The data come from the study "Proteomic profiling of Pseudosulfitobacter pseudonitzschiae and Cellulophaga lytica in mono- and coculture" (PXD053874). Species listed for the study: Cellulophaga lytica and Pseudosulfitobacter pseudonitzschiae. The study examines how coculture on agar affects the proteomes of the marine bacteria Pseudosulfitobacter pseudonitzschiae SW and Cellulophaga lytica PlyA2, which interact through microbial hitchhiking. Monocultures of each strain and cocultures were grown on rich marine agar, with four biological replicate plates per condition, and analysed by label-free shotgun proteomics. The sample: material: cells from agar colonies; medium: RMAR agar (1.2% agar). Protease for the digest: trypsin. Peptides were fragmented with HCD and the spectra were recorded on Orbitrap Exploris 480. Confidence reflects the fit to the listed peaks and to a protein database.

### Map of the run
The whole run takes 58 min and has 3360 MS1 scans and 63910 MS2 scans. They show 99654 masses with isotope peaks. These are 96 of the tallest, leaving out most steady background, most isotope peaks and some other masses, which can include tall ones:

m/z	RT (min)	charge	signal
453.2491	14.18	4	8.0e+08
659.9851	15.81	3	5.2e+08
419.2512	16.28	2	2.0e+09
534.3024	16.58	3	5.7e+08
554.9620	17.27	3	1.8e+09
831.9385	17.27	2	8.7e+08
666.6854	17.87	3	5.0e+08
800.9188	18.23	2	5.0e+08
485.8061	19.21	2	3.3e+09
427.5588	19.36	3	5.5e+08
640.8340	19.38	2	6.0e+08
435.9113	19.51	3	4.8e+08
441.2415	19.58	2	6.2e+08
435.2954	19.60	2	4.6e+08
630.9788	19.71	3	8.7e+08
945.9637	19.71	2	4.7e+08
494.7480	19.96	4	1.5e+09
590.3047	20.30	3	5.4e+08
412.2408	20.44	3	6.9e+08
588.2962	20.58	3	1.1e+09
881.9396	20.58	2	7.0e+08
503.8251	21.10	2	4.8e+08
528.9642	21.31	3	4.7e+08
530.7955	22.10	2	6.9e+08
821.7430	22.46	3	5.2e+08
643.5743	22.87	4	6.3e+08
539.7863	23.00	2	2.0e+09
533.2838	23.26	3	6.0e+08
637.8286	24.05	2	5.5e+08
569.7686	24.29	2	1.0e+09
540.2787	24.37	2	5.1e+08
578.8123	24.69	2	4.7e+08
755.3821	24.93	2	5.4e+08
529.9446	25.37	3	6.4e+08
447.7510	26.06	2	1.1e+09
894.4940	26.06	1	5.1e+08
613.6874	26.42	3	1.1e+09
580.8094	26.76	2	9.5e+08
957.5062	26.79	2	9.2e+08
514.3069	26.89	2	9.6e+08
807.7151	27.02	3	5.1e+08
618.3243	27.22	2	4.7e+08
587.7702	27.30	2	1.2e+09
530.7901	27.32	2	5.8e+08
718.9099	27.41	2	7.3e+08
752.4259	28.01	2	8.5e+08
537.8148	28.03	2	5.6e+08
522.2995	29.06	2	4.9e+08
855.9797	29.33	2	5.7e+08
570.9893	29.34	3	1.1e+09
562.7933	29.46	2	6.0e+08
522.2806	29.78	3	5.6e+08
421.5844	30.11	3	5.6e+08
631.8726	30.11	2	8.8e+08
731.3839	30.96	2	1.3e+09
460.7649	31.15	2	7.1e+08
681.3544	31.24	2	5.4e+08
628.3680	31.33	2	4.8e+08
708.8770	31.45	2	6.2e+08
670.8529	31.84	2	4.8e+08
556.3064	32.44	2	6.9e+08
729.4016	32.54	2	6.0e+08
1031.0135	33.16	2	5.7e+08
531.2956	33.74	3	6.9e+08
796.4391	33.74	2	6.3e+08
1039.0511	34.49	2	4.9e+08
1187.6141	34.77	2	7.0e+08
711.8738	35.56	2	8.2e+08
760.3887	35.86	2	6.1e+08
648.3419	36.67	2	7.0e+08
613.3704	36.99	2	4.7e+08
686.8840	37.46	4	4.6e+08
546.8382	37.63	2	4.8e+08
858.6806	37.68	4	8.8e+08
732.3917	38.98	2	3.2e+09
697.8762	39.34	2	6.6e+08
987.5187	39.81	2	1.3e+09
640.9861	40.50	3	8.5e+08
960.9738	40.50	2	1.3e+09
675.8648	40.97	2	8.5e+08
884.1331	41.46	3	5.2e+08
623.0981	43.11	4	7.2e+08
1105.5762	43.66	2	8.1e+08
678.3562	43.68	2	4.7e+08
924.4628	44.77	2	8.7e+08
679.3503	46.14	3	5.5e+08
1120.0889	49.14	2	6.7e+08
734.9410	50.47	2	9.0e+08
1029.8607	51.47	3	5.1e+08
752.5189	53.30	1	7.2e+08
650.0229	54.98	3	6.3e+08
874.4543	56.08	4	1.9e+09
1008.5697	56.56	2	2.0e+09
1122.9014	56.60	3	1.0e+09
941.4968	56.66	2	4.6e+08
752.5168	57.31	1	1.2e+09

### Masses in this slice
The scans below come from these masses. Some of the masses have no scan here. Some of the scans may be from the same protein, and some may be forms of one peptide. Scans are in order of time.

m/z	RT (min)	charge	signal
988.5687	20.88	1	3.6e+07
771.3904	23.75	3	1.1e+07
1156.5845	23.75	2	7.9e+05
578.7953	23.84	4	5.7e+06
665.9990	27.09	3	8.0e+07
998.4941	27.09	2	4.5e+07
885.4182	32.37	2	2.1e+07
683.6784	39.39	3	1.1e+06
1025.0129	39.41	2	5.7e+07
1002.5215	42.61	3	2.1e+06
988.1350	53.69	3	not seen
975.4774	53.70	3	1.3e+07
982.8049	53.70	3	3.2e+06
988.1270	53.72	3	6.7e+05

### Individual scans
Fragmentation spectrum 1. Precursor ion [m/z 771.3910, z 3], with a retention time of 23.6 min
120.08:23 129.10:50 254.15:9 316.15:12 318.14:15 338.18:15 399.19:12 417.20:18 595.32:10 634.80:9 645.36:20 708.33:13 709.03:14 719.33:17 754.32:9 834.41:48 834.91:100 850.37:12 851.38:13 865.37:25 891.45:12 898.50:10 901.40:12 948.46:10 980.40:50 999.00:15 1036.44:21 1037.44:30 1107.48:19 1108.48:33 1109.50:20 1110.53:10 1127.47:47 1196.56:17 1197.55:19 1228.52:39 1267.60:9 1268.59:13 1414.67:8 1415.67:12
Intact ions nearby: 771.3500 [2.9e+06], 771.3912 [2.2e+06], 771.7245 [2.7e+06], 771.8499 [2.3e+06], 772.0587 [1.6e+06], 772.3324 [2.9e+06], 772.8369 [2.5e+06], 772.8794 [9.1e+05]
Ions assigned:
338.18 → y2 +YR
595.32 → y4 +KE
1196.56 → y10
1267.60 → y11 +A
1414.67 → y12 +F
834.41 → y15²⁺ +PGV
645.36 → b6
898.50 → b9 +PGV
120.08 → imm F
1197.55 → y10 M+1
1268.59 → y11 M+1
1415.67 → y12 M+1
Match: STKTNIPGVFASGDVQDKEYR
Match confidence: highly likely, 90%
Source protein: Thioredoxin reductase (Celly_2496, F0RI32)
Further peaks fit a co-eluting peptide: FSTVAGEMGAADTER (2+, m/z 771.35): y7 719.33, y8 850.37, y10 1036.44, y11 1107.48

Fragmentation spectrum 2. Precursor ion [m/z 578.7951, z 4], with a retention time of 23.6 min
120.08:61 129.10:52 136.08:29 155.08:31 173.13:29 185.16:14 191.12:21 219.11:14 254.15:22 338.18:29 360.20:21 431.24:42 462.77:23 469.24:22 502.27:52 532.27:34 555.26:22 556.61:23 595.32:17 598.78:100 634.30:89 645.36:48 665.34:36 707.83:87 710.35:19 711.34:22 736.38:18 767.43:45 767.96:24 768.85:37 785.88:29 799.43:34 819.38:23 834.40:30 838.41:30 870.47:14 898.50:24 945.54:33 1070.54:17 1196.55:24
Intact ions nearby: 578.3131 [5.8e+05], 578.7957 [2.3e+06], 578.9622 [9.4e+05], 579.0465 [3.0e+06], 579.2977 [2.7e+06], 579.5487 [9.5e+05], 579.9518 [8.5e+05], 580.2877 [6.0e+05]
The same neutral mass as scan 1, in a different charge state and at about the same time. Shared peaks include that scan's b6, b9, y2, y4, y10 and y15²⁺.
Ions assigned:
338.18 → y2 +YR
595.32 → y4 +KE
710.35 → y5 +D
838.41 → y6 +Q
469.24 → y7²⁺ +V
555.26 → y9²⁺ +GD
1196.55 → y10 +S
598.78 → y10²⁺
634.30 → y11²⁺ +A
707.83 → y12²⁺ +F
785.88 → y14²⁺ +GV
834.40 → y15²⁺ +P
556.61 → y15³⁺
532.27 → b5
645.36 → b6 +I
799.43 → b8 +PG
898.50 → b9 +V
155.08 → internal PG
191.12 → internal FA-CO
219.11 → internal FA
254.15 → internal PGV
120.08 → imm F
136.08 → imm Y
Match: STKTNIPGVFASGDVQDKEYR
Match confidence: almost certain, 99%
Source protein: Thioredoxin reductase (Celly_2496, F0RI32)
Further peaks fit a co-eluting peptide: TKPVSDLEEAYAAGQR (3+, m/z 578.96): y3 360.20, y4 431.24, y5 502.27, y6 665.34, y7 736.38, b10 1070.54

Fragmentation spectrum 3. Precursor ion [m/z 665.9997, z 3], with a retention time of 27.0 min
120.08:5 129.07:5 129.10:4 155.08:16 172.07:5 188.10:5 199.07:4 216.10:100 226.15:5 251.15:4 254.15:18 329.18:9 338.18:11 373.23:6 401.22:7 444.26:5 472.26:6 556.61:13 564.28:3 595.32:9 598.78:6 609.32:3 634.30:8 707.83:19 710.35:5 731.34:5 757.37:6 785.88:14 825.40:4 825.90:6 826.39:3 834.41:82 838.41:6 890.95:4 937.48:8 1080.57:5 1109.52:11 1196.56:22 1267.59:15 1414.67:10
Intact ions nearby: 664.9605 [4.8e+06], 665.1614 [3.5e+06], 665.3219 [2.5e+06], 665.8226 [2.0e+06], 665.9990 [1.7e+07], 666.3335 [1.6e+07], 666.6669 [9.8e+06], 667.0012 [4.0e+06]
Against scan 1, this peptide measures about 316.17 Da lighter. Shared peaks include scan 1's y2, y4, y10, y11, y12 and y15²⁺. Moved by the same mass: scan 1's b6 to 329.18 (b3 here).
Ions assigned:
338.18 → y2 +YR
595.32 → y4 +KE
710.35 → y5 +D
838.41 → y6 +Q
937.48 → y7 +V
1109.52 → y9 +GD
1196.56 → y10 +S
598.78 → y10²⁺
1267.59 → y11 +A
634.30 → y11²⁺
1414.67 → y12 +F
707.83 → y12²⁺
757.37 → y13²⁺ +V
785.88 → y14²⁺ +G
834.41 → y15²⁺ +P
556.61 → y15³⁺
890.95 → y16²⁺ +I
216.10 → b2 +TN
329.18 → b3 +I
825.40 → y15-H2O²⁺
825.90 → y15-NH3²⁺
199.07 → b2-NH3
188.10 → a2
155.08 → internal PG
254.15 → internal PGV
401.22 → internal PGVF
472.26 → internal PGVFA
120.08 → imm F
Match: TNIPGVFASGDVQDKEYR
Match confidence: almost certain, 99%
Source protein: Thioredoxin reductase (Celly_2496, F0RI32)

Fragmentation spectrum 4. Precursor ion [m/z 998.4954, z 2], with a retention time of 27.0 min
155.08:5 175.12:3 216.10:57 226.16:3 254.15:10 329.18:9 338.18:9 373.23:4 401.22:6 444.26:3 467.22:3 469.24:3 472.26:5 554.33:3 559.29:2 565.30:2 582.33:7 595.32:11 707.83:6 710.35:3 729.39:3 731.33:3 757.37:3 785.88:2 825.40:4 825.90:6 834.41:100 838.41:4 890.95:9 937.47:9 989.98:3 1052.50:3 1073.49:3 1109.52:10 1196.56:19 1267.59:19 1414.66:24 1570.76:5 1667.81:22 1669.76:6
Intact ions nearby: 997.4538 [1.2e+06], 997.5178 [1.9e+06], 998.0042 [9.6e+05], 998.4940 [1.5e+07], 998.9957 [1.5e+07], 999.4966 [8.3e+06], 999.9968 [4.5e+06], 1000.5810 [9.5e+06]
Same neutral mass as scan 3, at another charge and at about the same time. The peaks in common include scan 3's y10, y11, y12, y12²⁺, y13²⁺, y14²⁺, y15²⁺ and y16²⁺.
Ions assigned:
175.12 → y1 +R
338.18 → y2 +Y
467.22 → y3 +E
595.32 → y4 +K
710.35 → y5 +D
838.41 → y6 +Q
937.47 → y7 +V
1052.50 → y8 +D
1109.52 → y9 +G
1196.56 → y10 +S
1267.59 → y11 +A
1414.66 → y12 +F
707.83 → y12²⁺
757.37 → y13²⁺ +V
1570.76 → y14 +G
785.88 → y14²⁺
1667.81 → y15 +P
834.41 → y15²⁺
890.95 → y16²⁺ +I
216.10 → b2 +TN
329.18 → b3 +I
582.33 → b6 +PGV
729.39 → b7 +F
825.40 → y15-H2O²⁺
825.90 → y15-NH3²⁺
565.30 → b6-NH3
554.33 → a6
989.98 → p-NH3²⁺
155.08 → internal PG
254.15 → internal PGV
401.22 → internal PGVF
472.26 → internal PGVFA
559.29 → internal PGVFAS
Match: TNIPGVFASGDVQDKEYR
Match confidence: almost certain, 99%
Source protein: Thioredoxin reductase (Celly_2496, F0RI32)

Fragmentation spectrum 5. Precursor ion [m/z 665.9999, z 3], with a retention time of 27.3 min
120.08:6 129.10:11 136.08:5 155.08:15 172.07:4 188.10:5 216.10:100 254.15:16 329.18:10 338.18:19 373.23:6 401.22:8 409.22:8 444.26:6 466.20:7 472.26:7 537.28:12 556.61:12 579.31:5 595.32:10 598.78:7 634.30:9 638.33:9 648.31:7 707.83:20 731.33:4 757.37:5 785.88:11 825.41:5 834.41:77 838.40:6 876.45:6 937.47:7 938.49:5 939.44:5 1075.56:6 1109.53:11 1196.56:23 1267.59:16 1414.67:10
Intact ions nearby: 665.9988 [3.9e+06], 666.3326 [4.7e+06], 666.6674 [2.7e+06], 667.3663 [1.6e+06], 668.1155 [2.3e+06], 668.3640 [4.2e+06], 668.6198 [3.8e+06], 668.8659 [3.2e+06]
Same precursor as scan 3 and at about the same time. Shared peaks include scan 3's y11, y11²⁺, y12, y12²⁺, y13²⁺, y14²⁺, y15²⁺ and y15³⁺.
Ions assigned:
338.18 → y2 +YR
595.32 → y4 +KE
838.40 → y6 +QD
937.47 → y7 +V
1109.53 → y9 +GD
1196.56 → y10 +S
598.78 → y10²⁺
1267.59 → y11 +A
634.30 → y11²⁺
1414.67 → y12 +F
707.83 → y12²⁺
757.37 → y13²⁺ +V
785.88 → y14²⁺ +G
834.41 → y15²⁺ +P
556.61 → y15³⁺
216.10 → b2 +TN
329.18 → b3 +I
825.41 → y15-H2O²⁺
188.10 → a2
155.08 → internal PG
254.15 → internal PGV
401.22 → internal PGVF
472.26 → internal PGVFA
120.08 → imm F
136.08 → imm Y
Match: TNIPGVFASGDVQDKEYR
Match confidence: almost certain, 99%
Source protein: Thioredoxin reductase (Celly_2496, F0RI32)

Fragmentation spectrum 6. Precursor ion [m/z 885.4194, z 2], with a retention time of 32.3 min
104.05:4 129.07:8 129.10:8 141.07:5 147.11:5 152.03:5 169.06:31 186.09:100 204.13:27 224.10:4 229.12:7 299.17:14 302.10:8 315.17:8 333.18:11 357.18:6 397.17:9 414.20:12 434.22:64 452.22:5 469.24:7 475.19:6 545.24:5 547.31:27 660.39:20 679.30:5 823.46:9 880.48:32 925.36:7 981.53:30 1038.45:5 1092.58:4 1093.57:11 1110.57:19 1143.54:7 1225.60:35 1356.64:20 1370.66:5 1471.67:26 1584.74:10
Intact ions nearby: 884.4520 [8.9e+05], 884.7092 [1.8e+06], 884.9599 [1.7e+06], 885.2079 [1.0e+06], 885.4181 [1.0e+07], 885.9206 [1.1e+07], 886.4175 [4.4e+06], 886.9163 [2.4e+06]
Ions assigned:
147.11 → y1 +K
204.13 → y2 +G
333.18 → y3 +E
434.22 → y4 +T
547.31 → y5 +I
660.39 → y6 +L
823.46 → y7 +Y
880.48 → y8 +G
981.53 → y9 +T
1110.57 → y10 +E
1225.60 → y11 +D
1356.64 → y12 +M
1471.67 → y13 +D
1584.74 → y14 +L
186.09 → b2 +GQ
299.17 → b3 +L
414.20 → b4 +D
545.24 → b5 +M
129.10 → y1-H2O
315.17 → y3-H2O
169.06 → b2-NH3
397.17 → b4-NH3
229.12 → internal LD
357.18 → internal QLD
475.19 → internal LDMD
104.05 → imm M
Match: GQLDMDETGYLITEGK
Match confidence: almost certain, 99%
Source protein: Thioredoxin reductase (Celly_2496, F0RI32)

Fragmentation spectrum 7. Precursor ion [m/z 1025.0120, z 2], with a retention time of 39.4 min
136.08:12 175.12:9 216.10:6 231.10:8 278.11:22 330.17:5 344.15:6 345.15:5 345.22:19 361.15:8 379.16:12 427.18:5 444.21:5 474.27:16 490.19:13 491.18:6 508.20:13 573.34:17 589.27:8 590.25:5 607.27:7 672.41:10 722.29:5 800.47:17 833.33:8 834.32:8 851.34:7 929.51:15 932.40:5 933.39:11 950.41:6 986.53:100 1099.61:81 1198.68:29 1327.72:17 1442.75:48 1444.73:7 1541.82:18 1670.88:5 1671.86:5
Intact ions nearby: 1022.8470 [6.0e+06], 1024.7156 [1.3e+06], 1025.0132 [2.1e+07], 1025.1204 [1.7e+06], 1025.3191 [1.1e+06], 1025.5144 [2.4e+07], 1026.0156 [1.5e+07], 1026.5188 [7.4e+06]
Ions assigned:
175.12 → y1 +R
345.22 → y3 +GL
474.27 → y4 +E
573.34 → y5 +V
672.41 → y6 +V
800.47 → y7 +Q
929.51 → y8 +E
986.53 → y9 +G
1099.61 → y10 +L
1198.68 → y11 +V
1327.72 → y12 +E
1442.75 → y13 +D
1541.82 → y14 +V
278.11 → b2 +YN
379.16 → b3 +T
508.20 → b4 +E
607.27 → b5 +V
722.29 → b6 +D
851.34 → b7 +E
950.41 → b8 +V
361.15 → b3-H2O
490.19 → b4-H2O
491.18 → b4-NH3
589.27 → b5-H2O
590.25 → b5-NH3
833.33 → b7-H2O
834.32 → b7-NH3
932.40 → b8-H2O
933.39 → b8-NH3
216.10 → internal NT
231.10 → internal TE
330.17 → internal TEV
344.15 → internal EVD
444.21 → internal NTEV
136.08 → imm Y
Match: YNTEVDEVLGEQVVEGLR
Match confidence: almost certain, 99%
Source protein: Thioredoxin reductase (Celly_2496, F0RI32)

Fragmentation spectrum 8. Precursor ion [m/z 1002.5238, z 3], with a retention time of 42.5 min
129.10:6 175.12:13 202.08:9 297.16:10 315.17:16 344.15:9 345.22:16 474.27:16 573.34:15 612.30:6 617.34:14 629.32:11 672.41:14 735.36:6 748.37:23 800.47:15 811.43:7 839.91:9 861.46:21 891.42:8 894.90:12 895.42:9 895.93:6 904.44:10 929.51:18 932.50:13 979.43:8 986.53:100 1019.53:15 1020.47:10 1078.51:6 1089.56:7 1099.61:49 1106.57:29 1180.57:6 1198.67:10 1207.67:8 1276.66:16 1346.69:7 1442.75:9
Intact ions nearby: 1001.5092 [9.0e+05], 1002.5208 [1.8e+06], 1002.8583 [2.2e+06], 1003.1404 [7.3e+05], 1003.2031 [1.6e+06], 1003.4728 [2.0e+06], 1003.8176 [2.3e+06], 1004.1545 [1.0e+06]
Compared with scan 7, this peptide measures about 956.54 Da heavier. The peaks in common include that scan's y5, y6, y7, y8, y9, y10, y11 and y13.
Ions assigned:
175.12 → y1 +R
345.22 → y3 +GL
474.27 → y4 +E
573.34 → y5 +V
672.41 → y6 +V
800.47 → y7 +Q
929.51 → y8 +E
986.53 → y9 +G
1099.61 → y10 +L
1198.67 → y11 +V
1442.75 → y13 +DE
202.08 → b2 +NS
315.17 → b3 +I
629.32 → b6 +SNI
904.44 → b16²⁺
297.16 → b3-H2O
612.30 → b6-NH3
811.43 → b8-H2O
895.93 → b16-NH3²⁺
344.15 → internal EVD
Match: NSISNITVKYNTEVDEVLGEQVVEGLR
Match confidence: almost certain, 99%
Source protein: Thioredoxin reductase (Celly_2496, F0RI32)

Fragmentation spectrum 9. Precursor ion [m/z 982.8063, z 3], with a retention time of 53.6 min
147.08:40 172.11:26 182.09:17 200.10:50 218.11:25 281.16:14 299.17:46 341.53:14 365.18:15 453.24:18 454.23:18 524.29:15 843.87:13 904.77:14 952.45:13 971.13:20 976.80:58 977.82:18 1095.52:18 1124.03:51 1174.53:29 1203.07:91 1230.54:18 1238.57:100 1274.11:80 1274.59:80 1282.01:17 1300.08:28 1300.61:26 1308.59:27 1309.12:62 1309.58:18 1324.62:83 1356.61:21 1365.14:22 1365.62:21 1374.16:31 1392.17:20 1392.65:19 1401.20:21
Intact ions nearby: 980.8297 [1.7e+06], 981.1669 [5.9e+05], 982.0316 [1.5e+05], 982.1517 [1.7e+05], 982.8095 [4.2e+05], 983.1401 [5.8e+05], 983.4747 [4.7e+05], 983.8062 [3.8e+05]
Ions assigned:
147.08 → y1 +Q
218.11 → y2 +A
1095.52 → y19²⁺
1124.03 → y20²⁺ +G
1174.53 → y21²⁺ +T
1203.07 → y22²⁺ +G
1238.57 → y23²⁺ +A
1274.11 → y24²⁺ +A
1324.62 → y25²⁺ +T
1374.16 → y26²⁺ +V
200.10 → b2 +QA
299.17 → b3 +V
1308.59 → b25²⁺
1365.14 → b26²⁺ +I
1365.62 → y26-NH3²⁺
182.09 → b2-H2O
281.16 → b3-H2O
453.24 → b5-H2O
454.23 → b5-NH3
524.29 → b6-H2O
1300.61 → b14-NH3
1300.08 → b25-NH3²⁺
1392.17 → b27-NH3²⁺
172.11 → a2
976.80 → p-H2O³⁺
Match: QAVTAAGTGC(pam)MAALDAERYLASLEEIAQ with a sodium ion in place of a proton (+21.982 Da) (unlocalised)
Match confidence: about even, 40%
Source protein: Thioredoxin reductase (Celly_2496, F0RI32), if the peptide is right

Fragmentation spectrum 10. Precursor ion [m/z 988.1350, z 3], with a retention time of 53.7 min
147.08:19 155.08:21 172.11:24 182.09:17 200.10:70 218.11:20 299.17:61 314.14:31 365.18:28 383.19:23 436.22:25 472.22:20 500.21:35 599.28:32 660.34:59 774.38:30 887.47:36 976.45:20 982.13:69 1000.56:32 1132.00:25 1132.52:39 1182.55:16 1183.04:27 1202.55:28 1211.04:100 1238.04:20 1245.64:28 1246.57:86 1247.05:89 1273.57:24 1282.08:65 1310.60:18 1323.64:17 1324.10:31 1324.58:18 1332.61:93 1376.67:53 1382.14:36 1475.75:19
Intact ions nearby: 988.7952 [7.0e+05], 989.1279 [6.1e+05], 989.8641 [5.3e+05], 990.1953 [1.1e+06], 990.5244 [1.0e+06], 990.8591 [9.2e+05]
Ions assigned:
147.08 → y1 +Q
218.11 → y2 +A
1132.00 → y20²⁺
1182.55 → y21²⁺ +T
1211.04 → y22²⁺ +G
1246.57 → y23²⁺ +A
1282.08 → y24²⁺ +A
1332.61 → y25²⁺ +T
1382.14 → y26²⁺ +V
200.10 → b2 +QA
299.17 → b3 +V
976.45 → b19²⁺
1202.55 → y22-NH3²⁺
1238.04 → y23-NH3²⁺
1273.57 → y24-NH3²⁺
1324.10 → y25-NH3²⁺
182.09 → b2-H2O
383.19 → b4-NH3
172.11 → a2
982.13 → p-H2O³⁺
Match: QAVTAAGTGC(pam)MAALDAERYLASLEEIAQ, carrying a potassium ion in place of a proton (+37.956 Da) at an undetermined site
Match confidence: about even, 40%
Source protein: Thioredoxin reductase (Celly_2496, F0RI32), if the peptide is right

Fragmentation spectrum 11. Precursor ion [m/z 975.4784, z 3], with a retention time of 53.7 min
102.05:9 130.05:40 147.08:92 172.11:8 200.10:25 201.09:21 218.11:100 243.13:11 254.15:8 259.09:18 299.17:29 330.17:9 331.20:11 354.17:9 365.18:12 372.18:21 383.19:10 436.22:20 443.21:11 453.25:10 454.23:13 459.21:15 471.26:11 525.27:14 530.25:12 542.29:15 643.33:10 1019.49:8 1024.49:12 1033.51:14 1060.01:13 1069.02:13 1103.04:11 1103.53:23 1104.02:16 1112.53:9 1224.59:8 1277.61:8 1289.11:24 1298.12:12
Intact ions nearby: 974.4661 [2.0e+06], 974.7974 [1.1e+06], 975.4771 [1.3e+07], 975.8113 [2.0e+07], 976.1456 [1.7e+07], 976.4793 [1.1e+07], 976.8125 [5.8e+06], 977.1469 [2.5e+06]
Ions assigned:
147.08 → y1 +Q
218.11 → y2 +A
331.20 → y3 +I
200.10 → b2 +QA
299.17 → b3 +V
471.26 → b5 +TA
542.29 → b6 +A
130.05 → y1-NH3
201.09 → y2-NH3
443.21 → y4-NH3
383.19 → b4-NH3
453.25 → b5-H2O
454.23 → b5-NH3
525.27 → b6-NH3
1060.01 → b21-NH3²⁺
1224.59 → b24-NH3²⁺
1289.11 → b25-NH3²⁺
172.11 → a2
243.13 → internal LE
259.09 → internal EE
330.17 → internal SLE
372.18 → internal LEE
459.21 → internal SLEE
102.05 → imm E
Match: QAVTAAGTGC[+71.0371]MAALDAERYLASLEEIAQ
Match confidence: highly likely, 90%
Source protein: Thioredoxin reductase (Celly_2496, F0RI32)

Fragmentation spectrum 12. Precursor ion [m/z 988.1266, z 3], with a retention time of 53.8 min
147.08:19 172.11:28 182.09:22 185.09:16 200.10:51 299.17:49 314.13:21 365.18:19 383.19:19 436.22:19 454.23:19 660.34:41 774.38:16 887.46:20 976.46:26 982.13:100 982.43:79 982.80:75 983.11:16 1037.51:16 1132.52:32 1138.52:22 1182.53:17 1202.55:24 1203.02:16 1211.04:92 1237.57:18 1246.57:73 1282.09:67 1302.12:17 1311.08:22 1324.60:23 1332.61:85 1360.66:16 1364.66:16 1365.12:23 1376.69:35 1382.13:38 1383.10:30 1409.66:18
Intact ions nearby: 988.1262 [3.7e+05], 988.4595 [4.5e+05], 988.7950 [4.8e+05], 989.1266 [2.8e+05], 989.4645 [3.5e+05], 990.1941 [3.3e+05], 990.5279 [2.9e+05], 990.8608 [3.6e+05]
Ions assigned:
147.08 → y1 +Q
1182.53 → y21²⁺
1211.04 → y22²⁺ +G
1246.57 → y23²⁺ +A
1282.09 → y24²⁺ +A
1332.61 → y25²⁺ +T
1382.13 → y26²⁺ +V
200.10 → b2 +QA
299.17 → b3 +V
976.46 → b19²⁺
1237.57 → y23-H2O²⁺
182.09 → b2-H2O
383.19 → b4-NH3
454.23 → b5-NH3
172.11 → a2
982.13 → p-H2O³⁺
Match: QAVTAAGTGC(pam)MAALDAERYLASLEEIAQ and a calcium ion in place of two protons (+37.947 Da), position not fixed by the fragments
Match confidence: about even, 40%
Source protein: Thioredoxin reductase (Celly_2496, F0RI32), if the peptide is right

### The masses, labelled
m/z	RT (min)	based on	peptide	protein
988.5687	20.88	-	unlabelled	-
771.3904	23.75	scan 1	STKTNIPGVFASGDVQDKEYR	Thioredoxin reductase (F0RI32)
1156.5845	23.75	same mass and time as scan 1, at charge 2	STKTNIPGVFASGDVQDKEYR	Thioredoxin reductase (F0RI32)
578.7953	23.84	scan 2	STKTNIPGVFASGDVQDKEYR	Thioredoxin reductase (F0RI32)
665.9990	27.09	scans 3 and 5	TNIPGVFASGDVQDKEYR	Thioredoxin reductase (F0RI32)
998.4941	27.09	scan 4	TNIPGVFASGDVQDKEYR	Thioredoxin reductase (F0RI32)
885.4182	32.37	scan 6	GQLDMDETGYLITEGK	Thioredoxin reductase (F0RI32)
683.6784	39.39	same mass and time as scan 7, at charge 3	YNTEVDEVLGEQVVEGLR	Thioredoxin reductase (F0RI32)
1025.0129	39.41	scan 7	YNTEVDEVLGEQVVEGLR	Thioredoxin reductase (F0RI32)
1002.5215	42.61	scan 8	NSISNITVKYNTEVDEVLGEQVVEGLR	Thioredoxin reductase (F0RI32)
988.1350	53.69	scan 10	QAVTAAGTGC(pam)MAALDAERYLASLEEIAQ with a potassium ion in place of a proton (+37.956 Da) (unlocalised) (only a guess)	Thioredoxin reductase (F0RI32), if the peptide is right
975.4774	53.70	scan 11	QAVTAAGTGC[+71.0371]MAALDAERYLASLEEIAQ	Thioredoxin reductase (F0RI32)
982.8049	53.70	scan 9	QAVTAAGTGC(pam)MAALDAERYLASLEEIAQ and a sodium ion in place of a proton (+21.982 Da), position not fixed by the fragments (only a guess)	Thioredoxin reductase (F0RI32), if the peptide is right
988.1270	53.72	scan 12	QAVTAAGTGC(pam)MAALDAERYLASLEEIAQ plus a calcium ion in place of two protons (+37.947 Da), site not determined (only a guess)	Thioredoxin reductase (F0RI32), if the peptide is right

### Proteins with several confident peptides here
- Scans 1, 2, 3, 4, 5, 6, 7, 8 and 11: 6 peptides of Thioredoxin reductase (Celly_2496, F0RI32). These scans cover residues 197-223 and 255-319 of its 319 residues. Scans 9, 10 and 12 may belong here too.